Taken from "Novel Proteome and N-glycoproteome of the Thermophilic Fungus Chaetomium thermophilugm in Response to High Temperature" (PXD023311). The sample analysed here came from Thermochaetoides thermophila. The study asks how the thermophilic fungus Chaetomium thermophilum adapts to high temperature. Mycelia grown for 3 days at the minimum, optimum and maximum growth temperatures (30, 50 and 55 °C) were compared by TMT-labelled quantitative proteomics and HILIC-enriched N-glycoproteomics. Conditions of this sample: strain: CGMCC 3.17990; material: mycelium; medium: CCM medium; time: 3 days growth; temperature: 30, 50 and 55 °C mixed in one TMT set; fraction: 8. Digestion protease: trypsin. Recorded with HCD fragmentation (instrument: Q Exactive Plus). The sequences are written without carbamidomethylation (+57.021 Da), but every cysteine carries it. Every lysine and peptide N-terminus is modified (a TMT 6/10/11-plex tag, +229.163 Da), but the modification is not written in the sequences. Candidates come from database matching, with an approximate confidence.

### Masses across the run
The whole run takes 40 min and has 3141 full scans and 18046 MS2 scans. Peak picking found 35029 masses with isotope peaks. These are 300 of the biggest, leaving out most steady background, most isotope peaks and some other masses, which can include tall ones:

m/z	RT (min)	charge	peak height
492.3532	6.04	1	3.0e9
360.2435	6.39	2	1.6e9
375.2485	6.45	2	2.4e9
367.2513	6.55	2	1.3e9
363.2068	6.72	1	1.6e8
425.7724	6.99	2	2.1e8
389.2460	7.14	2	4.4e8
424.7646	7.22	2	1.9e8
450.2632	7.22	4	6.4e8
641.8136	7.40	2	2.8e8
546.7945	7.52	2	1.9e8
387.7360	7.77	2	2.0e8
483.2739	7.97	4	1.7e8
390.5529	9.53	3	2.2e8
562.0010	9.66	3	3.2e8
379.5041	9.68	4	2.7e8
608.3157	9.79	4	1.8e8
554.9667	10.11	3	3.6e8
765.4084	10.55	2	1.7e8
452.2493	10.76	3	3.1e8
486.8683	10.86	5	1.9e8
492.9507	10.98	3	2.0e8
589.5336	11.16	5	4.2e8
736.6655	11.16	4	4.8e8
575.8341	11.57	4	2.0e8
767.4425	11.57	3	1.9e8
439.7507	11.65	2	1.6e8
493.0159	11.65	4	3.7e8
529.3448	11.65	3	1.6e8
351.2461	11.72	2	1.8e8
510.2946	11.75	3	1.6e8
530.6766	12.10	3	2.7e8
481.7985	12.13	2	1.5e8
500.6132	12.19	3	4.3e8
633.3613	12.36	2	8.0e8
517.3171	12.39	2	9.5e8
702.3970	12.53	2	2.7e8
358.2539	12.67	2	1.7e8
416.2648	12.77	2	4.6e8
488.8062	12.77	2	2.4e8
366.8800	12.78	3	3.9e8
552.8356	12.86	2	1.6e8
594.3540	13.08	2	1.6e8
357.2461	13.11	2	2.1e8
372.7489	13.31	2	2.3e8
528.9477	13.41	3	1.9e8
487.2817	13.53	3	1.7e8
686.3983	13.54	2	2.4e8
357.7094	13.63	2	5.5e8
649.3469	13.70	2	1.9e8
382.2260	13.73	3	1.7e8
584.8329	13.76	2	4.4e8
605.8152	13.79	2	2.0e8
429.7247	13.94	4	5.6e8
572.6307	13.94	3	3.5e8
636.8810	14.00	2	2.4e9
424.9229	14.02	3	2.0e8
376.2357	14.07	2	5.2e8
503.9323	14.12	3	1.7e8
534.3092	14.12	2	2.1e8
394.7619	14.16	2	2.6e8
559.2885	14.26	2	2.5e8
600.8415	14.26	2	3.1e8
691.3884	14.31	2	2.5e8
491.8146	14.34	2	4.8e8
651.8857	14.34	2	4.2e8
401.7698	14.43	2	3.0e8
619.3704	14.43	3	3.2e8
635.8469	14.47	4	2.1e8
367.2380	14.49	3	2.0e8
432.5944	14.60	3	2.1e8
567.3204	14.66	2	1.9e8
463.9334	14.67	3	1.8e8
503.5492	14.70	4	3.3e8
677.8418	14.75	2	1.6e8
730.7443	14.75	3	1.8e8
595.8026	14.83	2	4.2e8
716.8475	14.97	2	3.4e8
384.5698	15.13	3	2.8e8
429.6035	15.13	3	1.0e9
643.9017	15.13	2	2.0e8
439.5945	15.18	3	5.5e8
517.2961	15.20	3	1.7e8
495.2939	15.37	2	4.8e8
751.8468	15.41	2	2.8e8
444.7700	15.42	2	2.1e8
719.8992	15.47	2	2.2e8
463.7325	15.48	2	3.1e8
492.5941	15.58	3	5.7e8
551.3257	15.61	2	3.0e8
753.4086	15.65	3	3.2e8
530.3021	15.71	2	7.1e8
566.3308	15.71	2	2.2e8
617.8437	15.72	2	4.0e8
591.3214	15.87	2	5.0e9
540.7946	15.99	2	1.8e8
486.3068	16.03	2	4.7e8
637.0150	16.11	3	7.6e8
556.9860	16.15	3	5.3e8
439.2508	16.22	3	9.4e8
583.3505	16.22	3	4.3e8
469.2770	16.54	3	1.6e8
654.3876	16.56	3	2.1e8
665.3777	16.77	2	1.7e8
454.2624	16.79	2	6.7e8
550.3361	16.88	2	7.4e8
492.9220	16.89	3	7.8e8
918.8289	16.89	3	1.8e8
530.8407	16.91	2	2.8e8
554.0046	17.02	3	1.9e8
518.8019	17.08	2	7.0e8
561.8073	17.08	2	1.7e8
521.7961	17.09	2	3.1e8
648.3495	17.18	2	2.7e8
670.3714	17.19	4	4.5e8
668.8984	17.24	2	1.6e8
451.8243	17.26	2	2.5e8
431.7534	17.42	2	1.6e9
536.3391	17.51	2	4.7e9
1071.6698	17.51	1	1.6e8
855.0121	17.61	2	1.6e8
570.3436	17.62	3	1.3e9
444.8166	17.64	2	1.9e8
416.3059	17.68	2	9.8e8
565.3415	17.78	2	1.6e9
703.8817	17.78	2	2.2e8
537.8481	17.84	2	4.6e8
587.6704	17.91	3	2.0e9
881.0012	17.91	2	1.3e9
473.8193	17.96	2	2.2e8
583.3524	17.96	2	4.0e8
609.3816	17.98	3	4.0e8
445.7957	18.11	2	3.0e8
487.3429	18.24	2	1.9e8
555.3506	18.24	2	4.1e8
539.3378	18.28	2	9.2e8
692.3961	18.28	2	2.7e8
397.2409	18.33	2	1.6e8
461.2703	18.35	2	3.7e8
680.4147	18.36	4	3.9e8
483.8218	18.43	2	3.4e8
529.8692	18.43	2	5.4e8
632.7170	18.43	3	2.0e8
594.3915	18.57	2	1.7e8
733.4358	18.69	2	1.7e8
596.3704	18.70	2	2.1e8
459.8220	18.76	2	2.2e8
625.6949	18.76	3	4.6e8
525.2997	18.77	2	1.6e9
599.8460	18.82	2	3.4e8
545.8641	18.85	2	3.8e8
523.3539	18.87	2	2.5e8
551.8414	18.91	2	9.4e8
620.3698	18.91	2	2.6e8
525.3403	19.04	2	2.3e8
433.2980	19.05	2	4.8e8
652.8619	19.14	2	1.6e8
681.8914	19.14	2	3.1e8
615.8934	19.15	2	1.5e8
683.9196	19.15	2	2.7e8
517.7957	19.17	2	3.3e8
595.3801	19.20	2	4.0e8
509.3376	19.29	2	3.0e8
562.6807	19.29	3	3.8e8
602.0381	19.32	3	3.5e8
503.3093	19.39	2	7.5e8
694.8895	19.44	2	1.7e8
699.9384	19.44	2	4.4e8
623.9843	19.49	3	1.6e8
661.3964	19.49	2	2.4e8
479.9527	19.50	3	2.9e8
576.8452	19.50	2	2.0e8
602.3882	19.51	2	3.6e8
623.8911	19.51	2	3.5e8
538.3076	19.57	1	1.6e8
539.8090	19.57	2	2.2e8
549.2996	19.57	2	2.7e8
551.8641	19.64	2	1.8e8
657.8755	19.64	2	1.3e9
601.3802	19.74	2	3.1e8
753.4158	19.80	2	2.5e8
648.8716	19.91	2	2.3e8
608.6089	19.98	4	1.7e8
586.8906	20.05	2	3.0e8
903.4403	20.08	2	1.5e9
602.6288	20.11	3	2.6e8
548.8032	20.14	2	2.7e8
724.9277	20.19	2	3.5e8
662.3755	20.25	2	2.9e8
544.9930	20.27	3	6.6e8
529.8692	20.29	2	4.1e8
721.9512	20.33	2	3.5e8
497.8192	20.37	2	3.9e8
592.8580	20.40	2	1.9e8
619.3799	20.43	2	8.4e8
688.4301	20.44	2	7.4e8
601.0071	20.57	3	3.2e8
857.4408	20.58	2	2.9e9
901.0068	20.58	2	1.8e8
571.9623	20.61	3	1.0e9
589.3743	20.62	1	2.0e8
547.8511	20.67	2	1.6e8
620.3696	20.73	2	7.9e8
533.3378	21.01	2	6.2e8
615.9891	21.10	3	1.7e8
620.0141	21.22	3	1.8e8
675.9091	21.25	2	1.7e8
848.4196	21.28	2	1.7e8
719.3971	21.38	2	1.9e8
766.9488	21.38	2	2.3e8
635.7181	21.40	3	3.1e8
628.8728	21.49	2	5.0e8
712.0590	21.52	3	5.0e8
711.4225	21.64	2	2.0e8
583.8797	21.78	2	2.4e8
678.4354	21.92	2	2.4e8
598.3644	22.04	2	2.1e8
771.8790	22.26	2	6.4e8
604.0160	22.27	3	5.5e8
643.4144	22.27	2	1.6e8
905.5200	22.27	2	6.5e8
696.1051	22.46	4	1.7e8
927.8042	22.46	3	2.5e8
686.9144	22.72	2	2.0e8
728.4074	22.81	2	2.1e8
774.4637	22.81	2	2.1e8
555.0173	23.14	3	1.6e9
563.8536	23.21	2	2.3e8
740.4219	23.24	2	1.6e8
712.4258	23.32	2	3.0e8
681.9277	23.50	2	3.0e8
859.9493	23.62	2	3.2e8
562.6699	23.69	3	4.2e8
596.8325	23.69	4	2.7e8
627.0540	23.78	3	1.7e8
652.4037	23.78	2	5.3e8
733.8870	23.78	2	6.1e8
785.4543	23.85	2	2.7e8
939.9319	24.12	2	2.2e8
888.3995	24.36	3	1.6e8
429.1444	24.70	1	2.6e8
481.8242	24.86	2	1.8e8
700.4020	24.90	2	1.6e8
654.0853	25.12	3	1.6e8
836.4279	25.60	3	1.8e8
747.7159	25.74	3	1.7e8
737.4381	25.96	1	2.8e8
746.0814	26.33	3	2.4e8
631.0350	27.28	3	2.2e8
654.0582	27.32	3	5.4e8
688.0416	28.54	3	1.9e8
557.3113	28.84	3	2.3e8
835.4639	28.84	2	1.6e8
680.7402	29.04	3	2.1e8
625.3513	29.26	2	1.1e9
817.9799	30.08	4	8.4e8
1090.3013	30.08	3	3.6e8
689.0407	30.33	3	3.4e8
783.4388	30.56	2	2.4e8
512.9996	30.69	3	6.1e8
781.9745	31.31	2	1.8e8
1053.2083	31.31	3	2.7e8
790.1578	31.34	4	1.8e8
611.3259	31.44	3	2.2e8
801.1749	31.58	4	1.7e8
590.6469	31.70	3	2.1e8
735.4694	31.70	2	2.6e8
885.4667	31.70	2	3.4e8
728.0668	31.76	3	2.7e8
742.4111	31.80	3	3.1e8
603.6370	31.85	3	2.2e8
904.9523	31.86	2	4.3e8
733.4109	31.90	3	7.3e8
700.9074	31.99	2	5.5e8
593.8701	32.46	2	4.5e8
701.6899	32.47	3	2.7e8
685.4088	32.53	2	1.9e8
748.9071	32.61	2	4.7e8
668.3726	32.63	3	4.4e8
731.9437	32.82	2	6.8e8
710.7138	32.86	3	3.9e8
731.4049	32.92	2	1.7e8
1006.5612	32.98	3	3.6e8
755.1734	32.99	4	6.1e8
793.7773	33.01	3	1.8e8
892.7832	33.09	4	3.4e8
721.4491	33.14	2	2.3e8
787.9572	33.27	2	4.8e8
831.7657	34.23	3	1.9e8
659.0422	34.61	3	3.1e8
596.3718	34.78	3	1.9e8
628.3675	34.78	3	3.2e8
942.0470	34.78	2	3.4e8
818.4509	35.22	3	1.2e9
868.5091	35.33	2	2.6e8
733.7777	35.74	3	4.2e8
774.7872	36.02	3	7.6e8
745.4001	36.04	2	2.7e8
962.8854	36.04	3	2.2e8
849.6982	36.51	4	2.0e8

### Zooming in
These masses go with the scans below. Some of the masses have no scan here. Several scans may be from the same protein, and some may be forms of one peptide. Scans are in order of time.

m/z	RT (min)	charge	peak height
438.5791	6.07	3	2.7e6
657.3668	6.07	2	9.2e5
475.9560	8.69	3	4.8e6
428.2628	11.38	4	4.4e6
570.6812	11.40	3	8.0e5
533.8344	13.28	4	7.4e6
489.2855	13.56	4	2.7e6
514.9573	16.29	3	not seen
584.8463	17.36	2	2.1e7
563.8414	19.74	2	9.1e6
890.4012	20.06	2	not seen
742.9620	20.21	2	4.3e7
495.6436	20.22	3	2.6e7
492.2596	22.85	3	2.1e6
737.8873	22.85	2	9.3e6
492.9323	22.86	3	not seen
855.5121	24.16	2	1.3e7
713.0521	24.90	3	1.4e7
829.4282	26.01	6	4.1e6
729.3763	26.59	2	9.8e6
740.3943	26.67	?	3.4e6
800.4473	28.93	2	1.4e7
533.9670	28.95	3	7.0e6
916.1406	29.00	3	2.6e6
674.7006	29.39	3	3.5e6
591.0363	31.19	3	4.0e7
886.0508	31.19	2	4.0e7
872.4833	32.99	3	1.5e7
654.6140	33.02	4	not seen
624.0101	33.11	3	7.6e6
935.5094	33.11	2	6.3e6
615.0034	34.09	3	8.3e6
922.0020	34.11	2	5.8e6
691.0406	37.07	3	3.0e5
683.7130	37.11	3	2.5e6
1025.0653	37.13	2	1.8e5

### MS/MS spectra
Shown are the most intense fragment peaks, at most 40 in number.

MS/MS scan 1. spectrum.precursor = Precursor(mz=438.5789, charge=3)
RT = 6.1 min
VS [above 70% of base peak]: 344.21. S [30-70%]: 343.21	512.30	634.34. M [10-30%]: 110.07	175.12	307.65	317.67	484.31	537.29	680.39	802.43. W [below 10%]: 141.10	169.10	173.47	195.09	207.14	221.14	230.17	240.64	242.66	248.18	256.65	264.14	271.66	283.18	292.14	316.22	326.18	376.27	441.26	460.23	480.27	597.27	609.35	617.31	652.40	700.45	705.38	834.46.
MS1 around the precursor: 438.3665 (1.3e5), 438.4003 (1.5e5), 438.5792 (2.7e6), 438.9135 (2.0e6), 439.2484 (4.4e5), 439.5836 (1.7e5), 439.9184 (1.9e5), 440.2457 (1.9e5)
Assigned peaks:
y1 +R 175.12
y3 +PA 343.21
y4 +H 480.27
y4(2+) 240.64
y5 +G 537.29
y6 +P 634.34
y6(2+) 317.67
y7 +A 705.38
y8 +P 802.43
b1 +N 344.21
b2 +P 441.26
b3 +A 512.30
b4 +P 609.35
b5 +A 680.39
b7 +PG 834.46
y3-NH3 326.18
y6-NH3 617.31
a1 316.22
a3 484.31
a5 652.40
int(PA-CO) 141.10
int(PA) 169.10
int(GH) 195.09
int(PGH) 292.14
int(PAPGH) 460.23
Imm-H 110.07
cleaved tag 230.17
Rank 1: NPAPAPGHPAR 0.99
From: 5-formyltetrahydrofolate cyclo-ligase (CTHT_0038250, G0S8I9, Chaetomium thermophilum)

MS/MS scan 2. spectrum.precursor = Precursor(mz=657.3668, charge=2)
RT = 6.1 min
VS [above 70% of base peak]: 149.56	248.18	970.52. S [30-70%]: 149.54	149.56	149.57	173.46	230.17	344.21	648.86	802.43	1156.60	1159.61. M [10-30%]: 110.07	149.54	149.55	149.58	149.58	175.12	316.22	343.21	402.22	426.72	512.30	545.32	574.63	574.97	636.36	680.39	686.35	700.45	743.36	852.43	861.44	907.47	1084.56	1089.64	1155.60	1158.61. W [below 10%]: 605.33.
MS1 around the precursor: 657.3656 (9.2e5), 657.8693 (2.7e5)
The same neutral mass as scan 1, at another charge and at about the same time. Recurring here: that scan's b1, b3, b5, y1, y3 and y8.
Assigned peaks:
y1 +R 175.12
y3 +PA 343.21
y8 802.43
y10 +PA 970.52
b1 +N 344.21
b3 +PA 512.30
b5 +PA 680.39
a1 316.22
parent-NH3(2+) 648.86
Imm-H 110.07
cleaved tag 230.17
Rank 1: NPAPAPGHPAR 0.98
From: 5-formyltetrahydrofolate cyclo-ligase (CTHT_0038250, G0S8I9, Chaetomium thermophilum)

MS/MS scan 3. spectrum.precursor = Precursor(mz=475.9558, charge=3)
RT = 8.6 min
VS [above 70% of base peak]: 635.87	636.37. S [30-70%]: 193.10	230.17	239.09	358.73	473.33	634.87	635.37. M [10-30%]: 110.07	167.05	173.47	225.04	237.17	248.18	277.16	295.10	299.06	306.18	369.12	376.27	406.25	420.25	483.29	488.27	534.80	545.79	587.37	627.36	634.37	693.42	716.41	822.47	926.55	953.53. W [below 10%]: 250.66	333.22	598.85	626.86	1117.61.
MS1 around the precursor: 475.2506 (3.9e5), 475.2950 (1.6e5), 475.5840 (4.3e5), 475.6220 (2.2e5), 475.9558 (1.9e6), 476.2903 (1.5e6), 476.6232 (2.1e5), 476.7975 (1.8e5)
Assigned peaks:
y1 +K 376.27
y2 +P 473.33
y2(2+) 237.17
y3 +N 587.37
y4 +E 716.41
y6 +PI 926.55
b2(2+) +NR 250.66
b5(2+) +PIE 420.25
b6 +N 953.53
b2-NH3 483.29
b4-NH3 693.42
b5-NH3 822.47
cleaved tag 230.17
Rank 1: NRPIENPK 0.99
From: Ubiquitin-protein ligase-like protein (CTHT_0054870, G0SBU9, Chaetomium thermophilum)

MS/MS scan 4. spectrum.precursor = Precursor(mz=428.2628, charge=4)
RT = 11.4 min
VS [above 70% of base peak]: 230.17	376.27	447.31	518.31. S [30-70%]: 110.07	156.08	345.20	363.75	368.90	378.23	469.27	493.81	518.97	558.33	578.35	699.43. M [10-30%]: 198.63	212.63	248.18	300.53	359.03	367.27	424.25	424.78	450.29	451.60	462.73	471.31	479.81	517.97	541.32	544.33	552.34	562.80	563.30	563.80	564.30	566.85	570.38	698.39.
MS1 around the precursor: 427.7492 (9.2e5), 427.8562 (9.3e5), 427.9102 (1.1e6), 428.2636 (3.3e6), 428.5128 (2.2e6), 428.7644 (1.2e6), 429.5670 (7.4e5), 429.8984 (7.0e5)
Assigned peaks:
y1 +K 376.27
y2 +A 447.31
y3 +M 578.35
b5(2+) 566.85
b5(3+) 378.23
y4-H2O(2+) 345.20
b2-NH3(2+) 363.75
b4-NH3(2+) 493.81
b5-NH3(2+) 558.33
cleaved tag 230.17
Rank 1: RKPYEMAK 0.90
From: Nuclease S1-like protein (CTHT_0013930, G0S1K5, Chaetomium thermophilum)

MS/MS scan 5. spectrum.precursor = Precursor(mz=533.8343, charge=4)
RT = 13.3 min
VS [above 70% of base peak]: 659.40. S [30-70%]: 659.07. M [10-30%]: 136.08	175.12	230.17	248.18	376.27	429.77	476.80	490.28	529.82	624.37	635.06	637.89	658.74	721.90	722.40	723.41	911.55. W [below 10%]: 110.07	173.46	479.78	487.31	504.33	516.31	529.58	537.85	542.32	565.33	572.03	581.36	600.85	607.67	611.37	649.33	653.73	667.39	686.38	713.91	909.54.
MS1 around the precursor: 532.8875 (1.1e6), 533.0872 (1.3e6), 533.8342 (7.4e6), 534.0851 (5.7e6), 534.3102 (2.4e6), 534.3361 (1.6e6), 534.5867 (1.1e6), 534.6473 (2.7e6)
Assigned peaks:
y1 +K 376.27
y6(2+) 537.85
y8(2+) +AE 637.89
y11(3+) +KAE 611.37
b4(2+) 429.77
b6(2+) +AE 529.82
b7(2+) +A 565.33
b8(2+) +A 600.85
parent-NH3(4+) 529.58
cleaved tag 230.17
Rank 1: AKAEAEAAAQKK 0.98
From: Eukaryotic translation initiation factor 3 subunit J (HCR1, G0S3T4, Chaetomium thermophilum)

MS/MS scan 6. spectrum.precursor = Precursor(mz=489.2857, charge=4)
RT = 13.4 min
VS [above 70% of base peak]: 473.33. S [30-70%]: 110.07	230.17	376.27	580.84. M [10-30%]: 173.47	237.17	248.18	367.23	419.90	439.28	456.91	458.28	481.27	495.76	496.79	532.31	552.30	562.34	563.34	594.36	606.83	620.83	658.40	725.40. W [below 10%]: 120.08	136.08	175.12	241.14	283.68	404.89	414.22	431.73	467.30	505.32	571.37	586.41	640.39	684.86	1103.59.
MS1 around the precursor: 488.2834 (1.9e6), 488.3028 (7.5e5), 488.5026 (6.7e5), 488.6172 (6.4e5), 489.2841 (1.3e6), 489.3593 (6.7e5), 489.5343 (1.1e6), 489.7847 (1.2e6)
Assigned peaks:
y1 +K 376.27
y2 +P 473.33
y2(2+) 237.17
y3 +L 586.41
b1 +H 367.23
b2 +N 481.27
b2(2+) 241.14
b3 +L 594.36
b4 +M 725.40
b5(2+) +H 431.73
b6(2+) +Q 495.76
b7 +L 1103.59
b7(2+) 552.30
b8(2+) +H 620.83
b8(3+) 414.22
b9(2+) +Q 684.86
b9(3+) 456.91
Imm-H 110.07
cleaved tag 230.17
Rank 1: HNLMHQLHQLPK 0.99
From: Uncharacterized protein (CTHT_0004470, G0RXV9, Chaetomium thermophilum)

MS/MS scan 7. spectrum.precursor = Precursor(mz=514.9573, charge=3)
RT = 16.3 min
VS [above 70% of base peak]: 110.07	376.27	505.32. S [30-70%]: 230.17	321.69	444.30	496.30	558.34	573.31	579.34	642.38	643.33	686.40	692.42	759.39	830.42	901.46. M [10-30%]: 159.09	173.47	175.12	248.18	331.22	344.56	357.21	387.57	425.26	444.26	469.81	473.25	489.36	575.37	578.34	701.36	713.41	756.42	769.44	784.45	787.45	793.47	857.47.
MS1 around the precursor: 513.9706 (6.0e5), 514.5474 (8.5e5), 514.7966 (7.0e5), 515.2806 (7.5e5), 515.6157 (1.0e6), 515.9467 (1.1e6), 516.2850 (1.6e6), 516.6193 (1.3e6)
Assigned peaks:
y1 +R 175.12
y3 +HI 425.26
y4 +A 496.30
y5 +M(ox) 643.33
y6 +L 756.42
y7 +T 857.47
b1 +T 331.22
b2 +L 444.30
b3 +N 558.34
b4 +Q 686.40
b5 +T 787.45
y5-CH4SO 579.34
y6-CH4SO 692.42
y7-CH4SO 793.47
b5-H2O 769.44
Imm-H 110.07
cleaved tag 230.17
Rank 1: TLNQTLM(ox)AHIR 0.99
From: dynamin GTPase (CTHT_0059440, G0SER5, Chaetomium thermophilum)

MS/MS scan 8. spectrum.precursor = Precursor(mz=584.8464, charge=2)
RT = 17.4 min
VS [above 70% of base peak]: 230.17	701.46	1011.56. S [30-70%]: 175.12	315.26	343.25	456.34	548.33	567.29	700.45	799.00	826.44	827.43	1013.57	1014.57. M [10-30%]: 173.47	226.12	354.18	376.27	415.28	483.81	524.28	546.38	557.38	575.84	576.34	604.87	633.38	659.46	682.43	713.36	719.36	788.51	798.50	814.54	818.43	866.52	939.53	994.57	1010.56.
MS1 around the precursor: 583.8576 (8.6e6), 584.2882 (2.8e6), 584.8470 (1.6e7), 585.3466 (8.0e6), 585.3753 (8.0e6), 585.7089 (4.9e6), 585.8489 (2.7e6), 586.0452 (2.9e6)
Assigned peaks:
y1 +R 175.12
y6 713.36
y7 +L 826.44
b1 +L 343.25
b2 +L 456.34
b4 +EP 682.43
b6 +PS 866.52
b7 +Q 994.57
y5-NH3 567.29
a1 315.26
a3 557.38
parent-H2O(2+) 575.84
cleaved tag 230.17
parent-H2O(2+) iso1 576.34
Rank 1: LLEPPSQR 0.98
From: dynamin GTPase (CTHT_0059440, G0SER5, Chaetomium thermophilum)

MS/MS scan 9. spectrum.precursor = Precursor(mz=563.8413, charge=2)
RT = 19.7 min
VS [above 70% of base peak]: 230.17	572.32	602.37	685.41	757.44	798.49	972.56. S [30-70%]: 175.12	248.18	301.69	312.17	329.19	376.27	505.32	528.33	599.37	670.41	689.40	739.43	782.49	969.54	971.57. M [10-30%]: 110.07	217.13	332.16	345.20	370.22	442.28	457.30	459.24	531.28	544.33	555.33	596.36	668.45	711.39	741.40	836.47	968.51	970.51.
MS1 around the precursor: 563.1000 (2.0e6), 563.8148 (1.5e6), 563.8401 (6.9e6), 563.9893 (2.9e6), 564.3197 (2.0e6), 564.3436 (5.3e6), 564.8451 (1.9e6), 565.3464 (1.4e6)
Assigned peaks:
y1 +R 175.12
y3 +PG 329.19
y4 +L 442.28
y6 +LI 668.45
y7 +N 782.49
b1 +D 345.20
b2 +N 459.24
b3 +L 572.32
b4 +I 685.41
b5 +L 798.49
y3-NH3 312.17
a3 544.33
parent-NH3(2+) 555.33
cleaved tag 230.17
Rank 1: DNLILPGR 0.99
From: allantoicase (CTHT_0002780, G0RZF5, Chaetomium thermophilum)

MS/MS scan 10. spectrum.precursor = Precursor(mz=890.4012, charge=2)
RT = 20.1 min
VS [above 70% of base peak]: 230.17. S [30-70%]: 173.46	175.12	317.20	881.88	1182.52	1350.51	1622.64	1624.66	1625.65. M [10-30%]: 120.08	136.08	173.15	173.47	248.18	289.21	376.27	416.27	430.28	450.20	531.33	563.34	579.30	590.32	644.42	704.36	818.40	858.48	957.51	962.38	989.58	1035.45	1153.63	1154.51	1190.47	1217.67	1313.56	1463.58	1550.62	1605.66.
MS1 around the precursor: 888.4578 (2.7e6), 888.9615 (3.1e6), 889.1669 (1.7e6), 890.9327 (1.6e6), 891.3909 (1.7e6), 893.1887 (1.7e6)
Assigned peaks:
y1 +R 175.12
y7 962.38
y9 +NN 1190.47
y10 +C 1350.51
y11 +L 1463.58
b1 +S 317.20
b2 +L 430.28
b3 +C 590.32
b4 +N 704.36
b5 +N 818.40
b7 +CG 1035.45
b8 +F 1182.52
b9 +M 1313.56
b11 +YE 1605.66
y3-NH3 450.20
a1 289.21
parent-NH3(2+) 881.88
Imm-F 120.08
Imm-Y 136.08
cleaved tag 230.17
Rank 1: SLCNNCGFMYER 0.90
From: Putative chromatin structure-remodeling complex protein (CTHT_0030980, G0S475, Chaetomium thermophilum)

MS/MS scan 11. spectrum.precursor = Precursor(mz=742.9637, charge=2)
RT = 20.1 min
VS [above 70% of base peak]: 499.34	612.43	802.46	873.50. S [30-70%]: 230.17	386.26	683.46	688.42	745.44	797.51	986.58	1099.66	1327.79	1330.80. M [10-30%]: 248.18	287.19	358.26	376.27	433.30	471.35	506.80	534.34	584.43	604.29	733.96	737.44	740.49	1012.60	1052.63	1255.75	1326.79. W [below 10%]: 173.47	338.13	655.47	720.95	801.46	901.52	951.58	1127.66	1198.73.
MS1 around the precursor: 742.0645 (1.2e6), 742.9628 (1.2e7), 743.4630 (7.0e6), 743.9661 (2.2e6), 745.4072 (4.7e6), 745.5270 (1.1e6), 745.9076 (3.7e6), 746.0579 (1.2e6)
Assigned peaks:
y1 +K 376.27
y2 +G 433.30
y3 +T 534.34
y5 +PG 688.42
y6 +G 745.44
y7 +G 802.46
y8 +A 873.50
y9 +L 986.58
y10 +L 1099.66
y11 +V 1198.73
b1 +G 287.19
b2 +V 386.26
b3 +L 499.34
b4 +L 612.43
b5 +A 683.46
b6 +G 740.49
b7 +G 797.51
b9 +PG 951.58
b10 +T 1052.63
a2 358.26
a3 471.35
a4 584.43
a5 655.47
parent-H2O(2+) 733.96
cleaved tag 230.17
Rank 1: GVLLAGGPGTGK 0.99
From: RuvB-like helicase (CTHT_0006820, G0RYI5, Chaetomium thermophilum)

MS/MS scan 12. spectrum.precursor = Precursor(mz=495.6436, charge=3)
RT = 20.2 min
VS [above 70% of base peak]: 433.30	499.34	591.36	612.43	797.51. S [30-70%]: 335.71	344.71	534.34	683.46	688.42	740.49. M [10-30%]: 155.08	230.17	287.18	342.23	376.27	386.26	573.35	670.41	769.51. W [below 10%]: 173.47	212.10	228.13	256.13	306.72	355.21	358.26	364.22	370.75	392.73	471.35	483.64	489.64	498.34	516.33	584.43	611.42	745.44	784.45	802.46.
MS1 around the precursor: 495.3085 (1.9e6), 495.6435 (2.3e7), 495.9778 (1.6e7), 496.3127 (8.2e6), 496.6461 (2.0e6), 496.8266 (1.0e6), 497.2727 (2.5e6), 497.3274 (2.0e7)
The same neutral mass as scan 11, at another charge and at about the same time. Recurring here: scan 11's b6, b7, y1, y2, y3, y5, y6 and y7.
Assigned peaks:
y1 +K 376.27
y2 +G 433.30
y3 +T 534.34
y4 +G 591.36
y5 +P 688.42
y5(2+) 344.71
y6 +G 745.44
y7 +G 802.46
b2 +GV 386.26
b3 +L 499.34
b4 +L 612.43
b5 +A 683.46
b6 +G 740.49
b7 +G 797.51
y3-H2O 516.33
y4-H2O 573.35
y4-H2O(2+) 287.18
y5-H2O 670.41
y5-H2O(2+) 335.71
y6-H2O(2+) 364.22
y7-H2O 784.45
y7-H2O(2+) 392.73
a2 358.26
a3 471.35
a4 584.43
a7 769.51
parent-H2O(3+) 489.64
int(GP) 155.08
int(GGP) 212.10
int(PGT) 256.13
cleaved tag 230.17
Rank 1: GVLLAGGPGTGK 0.99
From: RuvB-like helicase (CTHT_0006820, G0RYI5, Chaetomium thermophilum)

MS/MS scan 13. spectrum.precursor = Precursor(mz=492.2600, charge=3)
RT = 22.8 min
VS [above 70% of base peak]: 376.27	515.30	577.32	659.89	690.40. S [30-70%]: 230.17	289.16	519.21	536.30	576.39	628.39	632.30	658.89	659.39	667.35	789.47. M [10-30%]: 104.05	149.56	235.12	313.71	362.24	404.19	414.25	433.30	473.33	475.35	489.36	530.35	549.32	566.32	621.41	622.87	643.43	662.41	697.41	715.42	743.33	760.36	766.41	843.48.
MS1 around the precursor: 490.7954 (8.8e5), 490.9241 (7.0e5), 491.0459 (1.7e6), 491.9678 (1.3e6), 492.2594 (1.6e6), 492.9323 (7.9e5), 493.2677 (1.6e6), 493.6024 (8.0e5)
Assigned peaks:
y2 +NR 289.16
y3 +D 404.19
y4 +D 519.21
y5 +L 632.30
y6 +Q 760.36
b3 +GLD 515.30
b4 +L 628.39
b5 +S 715.42
b6 +Q 843.48
y6-NH3 743.33
b5-H2O 697.41
cleaved tag 230.17
Rank 1: GLDLSQLDDNR 0.99
From: DUF1014-domain-containing protein (CTHT_0033130, G0S5J0, Chaetomium thermophilum)

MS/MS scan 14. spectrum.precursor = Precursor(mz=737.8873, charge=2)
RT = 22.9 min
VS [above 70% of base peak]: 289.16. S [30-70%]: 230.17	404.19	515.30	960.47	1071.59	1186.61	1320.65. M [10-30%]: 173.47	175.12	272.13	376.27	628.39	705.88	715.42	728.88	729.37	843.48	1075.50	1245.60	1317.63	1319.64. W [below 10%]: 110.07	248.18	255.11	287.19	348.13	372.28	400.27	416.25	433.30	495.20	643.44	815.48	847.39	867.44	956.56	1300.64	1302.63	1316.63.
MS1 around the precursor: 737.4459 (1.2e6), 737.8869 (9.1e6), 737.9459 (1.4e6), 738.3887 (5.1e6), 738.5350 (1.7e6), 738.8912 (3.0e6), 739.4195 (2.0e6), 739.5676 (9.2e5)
Same neutral mass as scan 13, at another charge and at about the same time. Shared peaks include that scan's b3, b4, b5, b6, y2 and y3.
Assigned peaks:
y1 +R 175.12
y2 +N 289.16
y3 +D 404.19
y7 847.39
y8 +L 960.47
y9 +D 1075.50
b1 +G 287.19
b2 +L 400.27
b3 +D 515.30
b4 +L 628.39
b5 +S 715.42
b6 +Q 843.48
b7 +L 956.56
b8 +D 1071.59
b9 +D 1186.61
y2-NH3 272.13
a2 372.28
a6 815.48
parent-H2O(2+) 728.88
parent-NH3(2+) 729.37
cleaved tag 230.17
Rank 1: GLDLSQLDDNR 0.99
From: DUF1014-domain-containing protein (CTHT_0033130, G0S5J0, Chaetomium thermophilum)

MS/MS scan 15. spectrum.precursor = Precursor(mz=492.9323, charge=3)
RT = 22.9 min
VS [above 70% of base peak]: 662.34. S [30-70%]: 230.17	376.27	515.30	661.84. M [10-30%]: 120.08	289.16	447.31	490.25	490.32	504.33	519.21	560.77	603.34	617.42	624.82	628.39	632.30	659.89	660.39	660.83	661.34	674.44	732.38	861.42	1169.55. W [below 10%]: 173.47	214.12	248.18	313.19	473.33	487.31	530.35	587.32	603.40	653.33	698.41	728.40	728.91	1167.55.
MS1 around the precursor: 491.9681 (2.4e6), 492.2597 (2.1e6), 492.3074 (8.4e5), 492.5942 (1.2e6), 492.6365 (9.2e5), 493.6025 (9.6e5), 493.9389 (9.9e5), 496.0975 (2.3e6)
Assigned peaks:
y2 +NR 289.16
y4 +DD 519.21
y5 +L 632.30
b3 +GLD 515.30
b4 +L 628.39
a3 487.31
cleaved tag 230.17
Rank 1: GLDLSQLDDNR with an M+2 precursor 0.90
From: DUF1014-domain-containing protein (CTHT_0033130, G0S5J0, Chaetomium thermophilum)

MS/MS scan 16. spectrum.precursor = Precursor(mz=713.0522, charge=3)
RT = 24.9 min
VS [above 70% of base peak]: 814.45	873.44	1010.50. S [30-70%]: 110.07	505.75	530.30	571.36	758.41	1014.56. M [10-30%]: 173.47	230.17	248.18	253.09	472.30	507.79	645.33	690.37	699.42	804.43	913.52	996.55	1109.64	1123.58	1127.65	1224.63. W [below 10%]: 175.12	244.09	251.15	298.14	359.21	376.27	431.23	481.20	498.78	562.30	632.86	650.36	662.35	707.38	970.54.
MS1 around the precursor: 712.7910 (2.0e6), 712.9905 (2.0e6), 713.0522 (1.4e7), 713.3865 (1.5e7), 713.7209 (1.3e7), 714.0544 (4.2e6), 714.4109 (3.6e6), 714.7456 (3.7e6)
Assigned peaks:
y1 +R 175.12
y4 +ANA 431.23
y5 +V 530.30
y6 +D 645.33
y7 +L 758.41
y8 +D 873.44
y9 +H 1010.50
y9(2+) 505.75
y10 +L 1123.58
y10(2+) 562.30
y11 +T 1224.63
y12(2+) +V 662.35
b1 +E 359.21
b2 +I 472.30
b3 +V 571.36
b4 +Q 699.42
b5 +D 814.45
b6 +V 913.52
b7 +T 1014.56
b8 +L 1127.65
b9(2+) +H 632.86
b10(2+) +D 690.37
b12(2+) +LD 804.43
b7-H2O 996.55
b8-H2O 1109.64
parent-NH3(3+) 707.38
int(QD) 244.09
int(LH) 251.15
int(HD) 253.09
int(HDLD) 481.20
Imm-H 110.07
cleaved tag 230.17
Rank 1: EIVQDVTLHDLDVANAR 0.99
From: RuvB-like helicase (CTHT_0006820, G0RYI5, Chaetomium thermophilum)

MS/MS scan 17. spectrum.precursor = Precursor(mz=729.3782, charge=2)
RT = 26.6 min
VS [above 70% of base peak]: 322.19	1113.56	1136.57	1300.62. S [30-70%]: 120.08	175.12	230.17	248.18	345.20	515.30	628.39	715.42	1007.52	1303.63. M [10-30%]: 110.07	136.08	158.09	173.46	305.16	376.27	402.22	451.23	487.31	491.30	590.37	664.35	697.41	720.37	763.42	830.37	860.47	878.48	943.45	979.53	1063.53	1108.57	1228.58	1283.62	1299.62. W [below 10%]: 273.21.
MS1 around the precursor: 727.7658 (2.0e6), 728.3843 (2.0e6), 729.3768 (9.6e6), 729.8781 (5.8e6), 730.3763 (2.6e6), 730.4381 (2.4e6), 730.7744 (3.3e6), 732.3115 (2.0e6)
Assigned peaks:
y1 +R 175.12
y2 +F 322.19
y3 +E 451.23
y6 +SYE 830.37
y7 +L 943.45
y9 +GL 1113.56
b1 +D 345.20
b2 +G 402.22
b3 +L 515.30
b4 +L 628.39
b5 +S 715.42
b6 +Y 878.48
b7 +E 1007.52
b8 +E 1136.57
b9 +F 1283.62
y1-NH3 158.09
y2-NH3 305.16
b5-H2O 697.41
b6-H2O 860.47
a3 487.31
a7 979.53
a8 1108.57
parent-H2O(2+) 720.37
Imm-F 120.08
Imm-Y 136.08
cleaved tag 230.17
Rank 1: DGLLSYEEFR 0.99
From: Calmodulin (CTHT_0043240, G0SAR7, Chaetomium thermophilum)

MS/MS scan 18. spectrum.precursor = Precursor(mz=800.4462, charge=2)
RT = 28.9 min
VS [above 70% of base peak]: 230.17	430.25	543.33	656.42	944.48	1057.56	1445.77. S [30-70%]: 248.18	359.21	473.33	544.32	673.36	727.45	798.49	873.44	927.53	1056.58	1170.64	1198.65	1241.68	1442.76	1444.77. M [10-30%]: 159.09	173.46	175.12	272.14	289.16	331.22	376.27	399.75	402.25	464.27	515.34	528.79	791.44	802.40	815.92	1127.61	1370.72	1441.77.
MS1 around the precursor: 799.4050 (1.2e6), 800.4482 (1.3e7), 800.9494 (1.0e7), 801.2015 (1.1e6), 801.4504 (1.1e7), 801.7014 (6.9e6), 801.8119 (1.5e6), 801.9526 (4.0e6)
Assigned peaks:
y1 +R 175.12
y3 +GG 289.16
y6 +AAI 544.32
y7 +E 673.36
y8 +E 802.40
y9 +A 873.44
y10 +A 944.48
y11 +L 1057.56
y12 +L 1170.64
y13 +A 1241.68
b1 +E 359.21
b2 +A 430.25
b3 +L 543.33
b4 +L 656.42
b5 +A 727.45
b6 +A 798.49
b7 +E 927.53
b8 +E 1056.58
b9 +A 1127.61
b10 +A 1198.65
y3-NH3 272.14
a1 331.22
a3 515.34
parent-H2O(2+) 791.44
cleaved tag 230.17
Rank 1: EALLAAEEAAIGGR 0.99
From: DUF1014-domain-containing protein (CTHT_0033130, G0S5J0, Chaetomium thermophilum)

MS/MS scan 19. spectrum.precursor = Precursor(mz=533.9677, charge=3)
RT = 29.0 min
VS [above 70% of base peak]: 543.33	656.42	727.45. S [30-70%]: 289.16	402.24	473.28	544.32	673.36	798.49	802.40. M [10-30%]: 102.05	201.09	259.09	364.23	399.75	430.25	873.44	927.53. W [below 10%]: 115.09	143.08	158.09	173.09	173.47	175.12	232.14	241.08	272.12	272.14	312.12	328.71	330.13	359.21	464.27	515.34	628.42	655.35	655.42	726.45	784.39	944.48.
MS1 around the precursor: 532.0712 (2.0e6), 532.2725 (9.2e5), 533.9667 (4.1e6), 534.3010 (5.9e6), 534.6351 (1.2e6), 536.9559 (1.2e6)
Same neutral mass as scan 18, in a different charge state and at about the same time. Shared peaks include that scan's b7, y1, y3, y6, y7, y8, y9 and y10.
Assigned peaks:
y1 +R 175.12
y2 +G 232.14
y3 +G 289.16
y4 +I 402.24
y5 +A 473.28
y6 +A 544.32
y7 +E 673.36
y8 +E 802.40
y9 +A 873.44
y10 +A 944.48
b1 +E 359.21
b2 +A 430.25
b3 +L 543.33
b4 +L 656.42
b5 +A 727.45
b6 +A 798.49
b7 +E 927.53
y1-NH3 158.09
y3-NH3 272.14
y7-H2O 655.35
y8-H2O 784.39
a3 515.34
a4 628.42
int(AA-CO) 115.09
int(AA) 143.08
int(AE-CO) 173.09
int(AE) 201.09
int(EE-H2O) 241.08
int(EE) 259.09
int(AAE) 272.12
int(AEE-H2O) 312.12
int(AEE) 330.13
Imm-E 102.05
Rank 1: EALLAAEEAAIGGR 0.99
From: DUF1014-domain-containing protein (CTHT_0033130, G0S5J0, Chaetomium thermophilum)

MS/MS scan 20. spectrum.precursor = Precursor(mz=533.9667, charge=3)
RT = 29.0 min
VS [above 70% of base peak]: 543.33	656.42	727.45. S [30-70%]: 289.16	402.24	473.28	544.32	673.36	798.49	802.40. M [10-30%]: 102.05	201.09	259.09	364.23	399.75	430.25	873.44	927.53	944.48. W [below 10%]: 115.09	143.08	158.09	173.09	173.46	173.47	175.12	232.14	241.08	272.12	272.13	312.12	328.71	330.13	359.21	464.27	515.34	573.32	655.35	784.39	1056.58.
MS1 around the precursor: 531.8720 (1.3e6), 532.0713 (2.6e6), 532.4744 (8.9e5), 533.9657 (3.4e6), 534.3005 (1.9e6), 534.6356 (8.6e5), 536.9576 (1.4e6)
The same neutral mass as scan 18, at another charge and at about the same time. Recurring here: that scan's b8, y1, y3, y6, y7, y8, y9 and y10.
Assigned peaks:
y1 +R 175.12
y2 +G 232.14
y3 +G 289.16
y4 +I 402.24
y5 +A 473.28
y6 +A 544.32
y7 +E 673.36
y8 +E 802.40
y9 +A 873.44
y10 +A 944.48
b1 +E 359.21
b2 +A 430.25
b3 +L 543.33
b4 +L 656.42
b5 +A 727.45
b6 +A 798.49
b7 +E 927.53
b8 +E 1056.58
y1-NH3 158.09
y3-NH3 272.13
y7-H2O 655.35
y8-H2O 784.39
a3 515.34
int(AA-CO) 115.09
int(AA) 143.08
int(AE-CO) 173.09
int(AE) 201.09
int(EE-H2O) 241.08
int(EE) 259.09
int(AAE) 272.12
int(AEE-H2O) 312.12
int(AEE) 330.13
Imm-E 102.05
Rank 1: EALLAAEEAAIGGR 0.99
From: DUF1014-domain-containing protein (CTHT_0033130, G0S5J0, Chaetomium thermophilum)

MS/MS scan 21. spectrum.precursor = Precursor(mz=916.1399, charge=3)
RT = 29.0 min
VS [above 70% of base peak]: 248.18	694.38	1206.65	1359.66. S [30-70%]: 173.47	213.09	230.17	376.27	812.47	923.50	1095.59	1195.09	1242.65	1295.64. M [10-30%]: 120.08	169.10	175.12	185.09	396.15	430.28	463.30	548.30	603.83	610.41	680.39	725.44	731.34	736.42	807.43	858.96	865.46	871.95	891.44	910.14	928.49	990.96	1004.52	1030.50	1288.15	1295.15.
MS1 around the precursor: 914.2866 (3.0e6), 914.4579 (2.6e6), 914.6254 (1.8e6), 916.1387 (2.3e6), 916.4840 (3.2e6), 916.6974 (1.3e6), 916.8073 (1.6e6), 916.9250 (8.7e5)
Assigned peaks:
y1 +R 175.12
y4 +ALA 430.28
y9 891.44
y10 +I 1004.52
y13 +PEE 1359.66
y14(2+) +K 858.96
b5 731.34
b7 +WL 1030.50
b8(2+) +K 694.38
b10(2+) +PE 807.43
b11(2+) +E 871.95
b12(2+) +I 928.49
parent-H2O(3+) 910.14
cleaved tag 230.17
Rank 1: EGEGEWLKPEEIGGSMEALAR 0.90
From: Uncharacterized protein (CTHT_0052080, G0SDK2, Chaetomium thermophilum)

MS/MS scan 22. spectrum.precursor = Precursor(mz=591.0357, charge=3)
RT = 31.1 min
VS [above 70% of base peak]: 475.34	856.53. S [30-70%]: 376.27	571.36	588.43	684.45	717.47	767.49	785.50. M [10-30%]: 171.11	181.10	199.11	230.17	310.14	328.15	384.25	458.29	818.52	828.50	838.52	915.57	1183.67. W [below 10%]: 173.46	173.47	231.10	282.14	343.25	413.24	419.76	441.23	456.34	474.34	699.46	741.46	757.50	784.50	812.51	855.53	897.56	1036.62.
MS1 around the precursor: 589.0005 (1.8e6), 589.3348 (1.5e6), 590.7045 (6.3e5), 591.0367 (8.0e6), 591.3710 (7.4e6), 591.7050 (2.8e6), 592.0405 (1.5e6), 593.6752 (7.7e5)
Assigned peaks:
y1 +K 376.27
y2 +V 475.34
y3 +I 588.43
y4 +E 717.47
y5 +T 818.52
y6 +P 915.57
y6(2+) 458.29
b1 +L 343.25
b2 +I 456.34
b3 +D 571.36
b4 +L 684.45
b5 +T 785.50
b6 +A 856.53
b9 +PTE 1183.67
y4-H2O 699.46
y6-H2O 897.56
b5-H2O 767.49
b6-H2O 838.52
b8-H2O 1036.62
a5 757.50
int(PT-CO) 171.11
int(PT-H2O) 181.10
int(PT) 199.11
int(TE) 231.10
int(PTE-H2O) 310.14
int(PTE) 328.15
int(PTEI) 441.23
cleaved tag 230.17
Rank 1: LIDLTAPTEIVK 0.99
From: 40S ribosomal protein S20-like protein (CTHT_0020000, G0S379, Chaetomium thermophilum)

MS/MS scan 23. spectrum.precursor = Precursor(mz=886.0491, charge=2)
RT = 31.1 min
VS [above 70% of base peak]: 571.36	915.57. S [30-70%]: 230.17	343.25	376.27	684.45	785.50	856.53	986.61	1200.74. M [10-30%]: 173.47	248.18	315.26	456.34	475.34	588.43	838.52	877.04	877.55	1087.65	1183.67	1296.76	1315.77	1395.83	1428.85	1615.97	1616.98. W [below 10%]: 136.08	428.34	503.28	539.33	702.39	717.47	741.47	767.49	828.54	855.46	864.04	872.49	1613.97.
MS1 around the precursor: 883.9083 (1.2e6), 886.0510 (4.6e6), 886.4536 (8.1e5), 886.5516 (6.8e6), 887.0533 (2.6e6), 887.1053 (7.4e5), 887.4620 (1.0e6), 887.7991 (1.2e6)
Same neutral mass as scan 22, in a different charge state and at about the same time. Shared peaks include that scan's b5, b6, b9, y1, y2, y3, y4 and y6.
Assigned peaks:
y1 +K 376.27
y2 +V 475.34
y3 +I 588.43
y4 +E 717.47
y6 +PT 915.57
y7 +A 986.61
y8 +T 1087.65
y9 +L 1200.74
y10 +D 1315.77
y11 +I 1428.85
b1 +L 343.25
b2 +I 456.34
b3 +D 571.36
b4 +L 684.45
b5 +T 785.50
b6 +A 856.53
b9 +PTE 1183.67
b10 +I 1296.76
b11 +V 1395.83
b5-H2O 767.49
b6-H2O 838.52
a1 315.26
a2 428.34
a6 828.54
parent-H2O(2+) 877.04
cleaved tag 230.17
parent-H2O(2+) iso1 877.55
Rank 1: LIDLTAPTEIVK 0.99
From: 40S ribosomal protein S20-like protein (CTHT_0020000, G0S379, Chaetomium thermophilum)

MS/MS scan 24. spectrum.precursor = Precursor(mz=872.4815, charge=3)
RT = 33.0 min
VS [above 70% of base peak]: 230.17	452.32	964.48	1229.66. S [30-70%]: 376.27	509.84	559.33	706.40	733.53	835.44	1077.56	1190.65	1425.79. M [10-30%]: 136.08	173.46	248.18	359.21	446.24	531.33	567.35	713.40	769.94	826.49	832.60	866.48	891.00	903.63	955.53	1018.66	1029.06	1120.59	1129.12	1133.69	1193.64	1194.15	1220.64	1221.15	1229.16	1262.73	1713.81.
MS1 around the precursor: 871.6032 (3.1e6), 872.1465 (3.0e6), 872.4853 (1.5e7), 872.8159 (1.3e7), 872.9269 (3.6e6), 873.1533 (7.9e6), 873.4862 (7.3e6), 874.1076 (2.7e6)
Assigned peaks:
y1 +K 376.27
y2 +K 733.53
y3 +V 832.60
y4 +A 903.63
y4(2+) 452.32
y5 +D 1018.66
y5(2+) 509.84
y6 +D 1133.69
y6(2+) 567.35
y7 +E 1262.73
y8 +Y 1425.79
y8(2+) 713.40
y9(2+) +L 769.94
y10(2+) +L 826.49
y11(2+) +E 891.00
y12(2+) +E 955.53
y13(2+) +F 1029.06
y15(2+) +SL 1129.12
b1 +E 359.21
b2 +S 446.24
b3 +L 559.33
b4 +F 706.40
b5 +E 835.44
b6 +E 964.48
b7 +L 1077.56
b8 +L 1190.65
b15(2+) 1120.59
a3 531.33
parent-H2O(3+) 866.48
Imm-Y 136.08
cleaved tag 230.17
Rank 1: ESLFEELLYEDDAVKK 0.99
From: dynamin GTPase (CTHT_0059440, G0SER5, Chaetomium thermophilum)

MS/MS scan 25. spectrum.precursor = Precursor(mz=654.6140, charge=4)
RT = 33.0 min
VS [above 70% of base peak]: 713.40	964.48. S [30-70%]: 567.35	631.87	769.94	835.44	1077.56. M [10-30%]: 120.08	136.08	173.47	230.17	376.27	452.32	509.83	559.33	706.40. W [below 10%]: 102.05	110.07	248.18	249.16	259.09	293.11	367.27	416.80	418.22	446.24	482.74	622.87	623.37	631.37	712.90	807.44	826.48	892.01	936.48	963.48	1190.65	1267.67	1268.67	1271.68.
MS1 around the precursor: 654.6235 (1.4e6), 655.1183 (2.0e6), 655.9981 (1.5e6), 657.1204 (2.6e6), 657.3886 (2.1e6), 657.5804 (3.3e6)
The same neutral mass as scan 24, in a different charge state and at about the same time. Shared peaks include scan 24's b8, y1, y4(2+), y5(2+), y6(2+), y8(2+), y9(2+) and y10(2+).
Assigned peaks:
y1 +K 376.27
y2(2+) +K 367.27
y3(2+) +V 416.80
y4(2+) +A 452.32
y5(2+) +D 509.83
y6(2+) +D 567.35
y7(2+) +E 631.87
y8(2+) +Y 713.40
y9(2+) +L 769.94
y10(2+) +L 826.48
b2 +ES 446.24
b3 +L 559.33
b4 +F 706.40
b5 +E 835.44
b6 +E 964.48
b7 +L 1077.56
b8 +L 1190.65
y7-H2O(2+) 622.87
a5 807.44
a6 936.48
int(EE) 259.09
int(YE) 293.11
Imm-E 102.05
Imm-F 120.08
Imm-Y 136.08
cleaved tag 230.17
y7-H2O(2+) iso1 623.37
Rank 1: ESLFEELLYEDDAVKK 0.99
From: dynamin GTPase (CTHT_0059440, G0SER5, Chaetomium thermophilum)

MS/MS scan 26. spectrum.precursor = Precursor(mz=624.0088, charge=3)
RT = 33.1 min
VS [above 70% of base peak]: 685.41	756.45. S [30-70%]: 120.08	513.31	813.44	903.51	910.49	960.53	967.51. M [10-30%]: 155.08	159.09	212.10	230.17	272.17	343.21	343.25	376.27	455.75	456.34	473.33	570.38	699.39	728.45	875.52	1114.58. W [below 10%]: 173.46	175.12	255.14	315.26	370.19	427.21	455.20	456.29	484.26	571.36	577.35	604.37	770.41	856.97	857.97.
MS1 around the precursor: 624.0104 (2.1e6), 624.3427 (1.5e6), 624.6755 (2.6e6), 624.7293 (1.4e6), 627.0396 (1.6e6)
Assigned peaks:
y1 +R 175.12
y2 +P 272.17
y3 +A 343.21
y4 +L 456.29
y5 +G 513.31
y6 +W 699.39
y8 +GG 813.44
y9 +P 910.49
y9(2+) 455.75
y10 +G 967.51
y10(2+) 484.26
y11 +F 1114.58
b1 +I 343.25
b2 +L 456.34
b3 +N 570.38
b4 +N(deam) 685.41
b5 +A 756.45
b6 +F 903.51
b7 +G 960.53
y2-NH3 255.14
a1 315.26
a5 728.45
a6 875.52
int(GP) 155.08
int(GPG) 212.10
int(PGGWG) 455.20
Imm-F 120.08
Imm-W 159.09
cleaved tag 230.17
Rank 1: ILNN(deam)AFGPGGWGLAPR 0.70; ILN(deam)NAFGPGGWGLAPR 0.30
From: Mitochondrial genome maintenance protein MGM101 (CTHT_0044670, G0S960, Chaetomium thermophilum)

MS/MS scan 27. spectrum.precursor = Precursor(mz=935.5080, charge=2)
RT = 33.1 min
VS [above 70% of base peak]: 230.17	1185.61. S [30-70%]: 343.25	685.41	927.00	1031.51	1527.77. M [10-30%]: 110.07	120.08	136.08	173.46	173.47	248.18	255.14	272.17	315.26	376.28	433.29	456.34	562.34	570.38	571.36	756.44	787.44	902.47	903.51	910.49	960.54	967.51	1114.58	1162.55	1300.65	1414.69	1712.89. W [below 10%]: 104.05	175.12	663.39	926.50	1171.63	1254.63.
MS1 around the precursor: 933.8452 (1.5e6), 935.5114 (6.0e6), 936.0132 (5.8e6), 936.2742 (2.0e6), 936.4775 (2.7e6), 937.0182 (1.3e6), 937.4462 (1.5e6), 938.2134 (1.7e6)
Assigned peaks:
y1 +R 175.12
y2 +P 272.17
y9 910.49
y10 +G 967.51
y11 +F 1114.58
y12 +A 1185.61
y13 +N(deam) 1300.65
y14 +N 1414.69
y15 +L 1527.77
b1 +I 343.25
b2 +L 456.34
b3 +N 570.38
b4 +N(deam) 685.41
b5 +A 756.44
b6 +F 903.51
b7 +G 960.54
b10 +PGG 1171.63
y2-NH3 255.14
a1 315.26
parent-H2O(2+) 926.50
parent-NH3(2+) 927.00
Imm-F 120.08
cleaved tag 230.17
Rank 1: ILNN(deam)AFGPGGWGLAPR 0.99
From: Mitochondrial genome maintenance protein MGM101 (CTHT_0044670, G0S960, Chaetomium thermophilum)

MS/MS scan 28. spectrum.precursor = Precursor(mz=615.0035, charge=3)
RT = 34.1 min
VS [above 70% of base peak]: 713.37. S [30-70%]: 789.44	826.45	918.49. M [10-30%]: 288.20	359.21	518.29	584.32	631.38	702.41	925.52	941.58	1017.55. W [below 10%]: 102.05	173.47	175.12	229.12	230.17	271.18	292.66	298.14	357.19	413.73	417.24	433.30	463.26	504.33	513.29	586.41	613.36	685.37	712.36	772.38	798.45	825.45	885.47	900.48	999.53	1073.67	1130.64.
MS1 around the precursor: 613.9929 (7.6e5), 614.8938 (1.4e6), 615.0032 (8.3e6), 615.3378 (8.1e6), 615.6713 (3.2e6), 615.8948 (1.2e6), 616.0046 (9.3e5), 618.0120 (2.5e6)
Assigned peaks:
y1 +R 175.12
y2 +L 288.20
y3 +E 417.24
y4 +T 518.29
y5 +L 631.38
y6 +A 702.41
y7 +S 789.44
y8 +E 918.49
y9 +V 1017.55
y10 +L 1130.64
b1 +E 359.21
b3 +PG 513.29
b4 +A 584.32
b5 +E 713.37
b6 +L 826.45
b7 +V 925.52
y2-NH3 271.18
y5-H2O 613.36
y8-H2O 900.48
y13-H2O(2+) 685.37
a6 798.45
int(VE) 229.12
Imm-E 102.05
cleaved tag 230.17
Rank 1: EPGAELVESALTELR 0.99
From: Ubiquitin-protein ligase-like protein (CTHT_0054870, G0SBU9, Chaetomium thermophilum)

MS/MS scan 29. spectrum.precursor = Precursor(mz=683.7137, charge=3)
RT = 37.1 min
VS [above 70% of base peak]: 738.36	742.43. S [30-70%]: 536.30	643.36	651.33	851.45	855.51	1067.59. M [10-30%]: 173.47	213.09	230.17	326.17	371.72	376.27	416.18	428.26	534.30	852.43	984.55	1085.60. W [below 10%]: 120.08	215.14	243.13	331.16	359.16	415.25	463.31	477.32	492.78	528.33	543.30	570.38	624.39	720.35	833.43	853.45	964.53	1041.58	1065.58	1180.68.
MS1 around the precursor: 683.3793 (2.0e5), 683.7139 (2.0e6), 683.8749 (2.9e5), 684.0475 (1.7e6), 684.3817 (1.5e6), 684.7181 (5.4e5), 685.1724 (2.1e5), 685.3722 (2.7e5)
Assigned peaks:
y1 +K 376.27
y2 +C 536.30
y3 +D 651.33
y3(2+) 326.17
y4 +S 738.36
y5 +L 851.45
y6 +L 964.53
y7 +T 1065.58
b2 +NA 415.25
b3 +I 528.33
b4 +D 643.36
b5 +V 742.43
b6 +L 855.51
b7 +E 984.55
b8 +T 1085.60
y4-H2O 720.35
y5-H2O 833.43
b8-H2O 1067.59
b9-H2O 1180.68
int(TL) 215.14
int(LE) 243.13
cleaved tag 230.17
Rank 1: NAIDVLETLLSDCK 0.99
From: Uncharacterized protein (CTHT_0052080, G0SDK2, Chaetomium thermophilum)

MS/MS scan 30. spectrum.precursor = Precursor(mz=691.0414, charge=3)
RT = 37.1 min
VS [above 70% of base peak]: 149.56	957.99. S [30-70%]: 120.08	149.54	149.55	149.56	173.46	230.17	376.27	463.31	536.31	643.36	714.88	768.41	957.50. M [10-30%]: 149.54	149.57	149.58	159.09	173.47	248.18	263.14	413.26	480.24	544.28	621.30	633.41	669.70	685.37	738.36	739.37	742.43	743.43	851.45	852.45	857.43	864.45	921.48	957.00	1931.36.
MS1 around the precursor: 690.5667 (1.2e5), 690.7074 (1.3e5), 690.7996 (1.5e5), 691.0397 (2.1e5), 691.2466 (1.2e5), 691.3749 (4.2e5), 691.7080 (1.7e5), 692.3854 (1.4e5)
Relative to scan 29, this peptide measures about 21.98 Da heavier. Shared peaks include that scan's b4, b5, y1, y2, y4 and y5.
Assigned peaks:
y1 +K 376.27
y2 +C 536.31
y4 +SD 738.36
y5 +L 851.45
y10(2+) 714.88
y13(2+) +AID 864.45
b4 643.36
b5 +V 742.43
parent-NH3(3+) 685.37
cleaved tag 230.17
y5 iso1 852.45
Rank 1: NAIDVLETLLSDCK and a sodium ion in place of a proton (+21.982 Da), position not fixed by the fragments 0.90
From: Uncharacterized protein (CTHT_0052080, G0SDK2, Chaetomium thermophilum)

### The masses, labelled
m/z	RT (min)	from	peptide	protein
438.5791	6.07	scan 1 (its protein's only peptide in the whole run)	NPAPAPGHPAR	5-formyltetrahydrofolate cyclo-ligase (G0S8I9) (rests on one peptide)
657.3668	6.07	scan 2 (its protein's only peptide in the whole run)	NPAPAPGHPAR	5-formyltetrahydrofolate cyclo-ligase (G0S8I9) (rests on one peptide)
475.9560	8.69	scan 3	NRPIENPK	Ubiquitin-protein ligase-like protein (G0SBU9)
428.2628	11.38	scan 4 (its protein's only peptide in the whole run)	RKPYEMAK	Nuclease S1-like protein (G0S1K5) (rests on one peptide)
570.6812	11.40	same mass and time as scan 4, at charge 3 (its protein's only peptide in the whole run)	RKPYEMAK	Nuclease S1-like protein (G0S1K5) (rests on one peptide)
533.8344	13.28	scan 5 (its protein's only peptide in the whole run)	AKAEAEAAAQKK	HCR1 (rests on one peptide)
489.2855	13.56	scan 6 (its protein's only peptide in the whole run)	HNLMHQLHQLPK	Uncharacterized protein (G0RXV9) (rests on one peptide)
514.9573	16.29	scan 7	TLNQTLM(ox)AHIR	dynamin GTPase (G0SER5)
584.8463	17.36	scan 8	LLEPPSQR	dynamin GTPase (G0SER5)
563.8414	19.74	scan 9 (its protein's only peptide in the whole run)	DNLILPGR	allantoicase (G0RZF5) (rests on one peptide)
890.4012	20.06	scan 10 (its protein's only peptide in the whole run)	SLCNNCGFMYER	Putative chromatin structure-remodeling complex protein (G0S475) (rests on one peptide)
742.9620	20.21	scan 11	GVLLAGGPGTGK	RuvB-like helicase (G0RYI5)
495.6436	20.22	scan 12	GVLLAGGPGTGK	RuvB-like helicase (G0RYI5)
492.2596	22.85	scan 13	GLDLSQLDDNR	DUF1014-domain-containing protein (G0S5J0)
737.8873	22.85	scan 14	GLDLSQLDDNR	DUF1014-domain-containing protein (G0S5J0)
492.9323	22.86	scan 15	GLDLSQLDDNR with an M+2 precursor	DUF1014-domain-containing protein (G0S5J0)
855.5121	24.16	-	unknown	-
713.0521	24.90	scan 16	EIVQDVTLHDLDVANAR	RuvB-like helicase (G0RYI5)
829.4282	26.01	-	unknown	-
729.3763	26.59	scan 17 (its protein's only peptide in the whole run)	DGLLSYEEFR	Calmodulin (G0SAR7) (rests on one peptide)
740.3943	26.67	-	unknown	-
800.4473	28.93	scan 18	EALLAAEEAAIGGR	DUF1014-domain-containing protein (G0S5J0)
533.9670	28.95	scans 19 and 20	EALLAAEEAAIGGR	DUF1014-domain-containing protein (G0S5J0)
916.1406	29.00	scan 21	EGEGEWLKPEEIGGSMEALAR	Uncharacterized protein (G0SDK2)
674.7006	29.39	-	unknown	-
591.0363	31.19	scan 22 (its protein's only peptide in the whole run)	LIDLTAPTEIVK	40S ribosomal protein S20-like protein (G0S379) (rests on one peptide)
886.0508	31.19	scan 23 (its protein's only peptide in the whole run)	LIDLTAPTEIVK	40S ribosomal protein S20-like protein (G0S379) (rests on one peptide)
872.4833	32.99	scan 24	ESLFEELLYEDDAVKK	dynamin GTPase (G0SER5)
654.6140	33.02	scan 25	ESLFEELLYEDDAVKK	dynamin GTPase (G0SER5)
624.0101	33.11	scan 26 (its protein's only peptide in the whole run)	ILNN(deam)AFGPGGWGLAPR (site uncertain)	Mitochondrial genome maintenance protein MGM101 (G0S960) (rests on one peptide)
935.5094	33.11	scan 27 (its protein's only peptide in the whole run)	ILNN(deam)AFGPGGWGLAPR	Mitochondrial genome maintenance protein MGM101 (G0S960) (rests on one peptide)
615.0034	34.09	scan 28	EPGAELVESALTELR	Ubiquitin-protein ligase-like protein (G0SBU9)
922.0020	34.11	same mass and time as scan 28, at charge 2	EPGAELVESALTELR	Ubiquitin-protein ligase-like protein (G0SBU9)
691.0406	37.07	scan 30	NAIDVLETLLSDCK + a sodium ion in place of a proton (+21.982 Da) (site open)	Uncharacterized protein (G0SDK2)
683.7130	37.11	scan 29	NAIDVLETLLSDCK	Uncharacterized protein (G0SDK2)
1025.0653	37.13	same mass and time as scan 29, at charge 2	NAIDVLETLLSDCK	Uncharacterized protein (G0SDK2)

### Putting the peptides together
- Scans 3 and 28: 2 peptides of Ubiquitin-protein ligase-like protein (CTHT_0054870, G0SBU9, Chaetomium thermophilum). These scans cover residues 58-72 and 356-363 of its 842 residues.
- Scans 7, 8, 24 and 25: 3 peptides of dynamin GTPase (CTHT_0059440, G0SER5, Chaetomium thermophilum). These scans cover residues 285-295, 424-431 and 750-765 of its 788 residues.
- Scans 11, 12 and 16: 2 peptides of RuvB-like helicase (CTHT_0006820, G0RYI5, Chaetomium thermophilum). These scans cover residues 66-77 and 234-250 of its 462 residues.
- Scans 13, 14, 15, 18, 19 and 20: 2 peptides of DUF1014-domain-containing protein (CTHT_0033130, G0S5J0, Chaetomium thermophilum). These scans cover residues 71-84 and 99-109 of its 224 residues.
- Scans 21, 29 and 30: 2 peptides of Uncharacterized protein (CTHT_0052080, G0SDK2, Chaetomium thermophilum). These scans cover residues 155-168 and 273-293 of its 453 residues.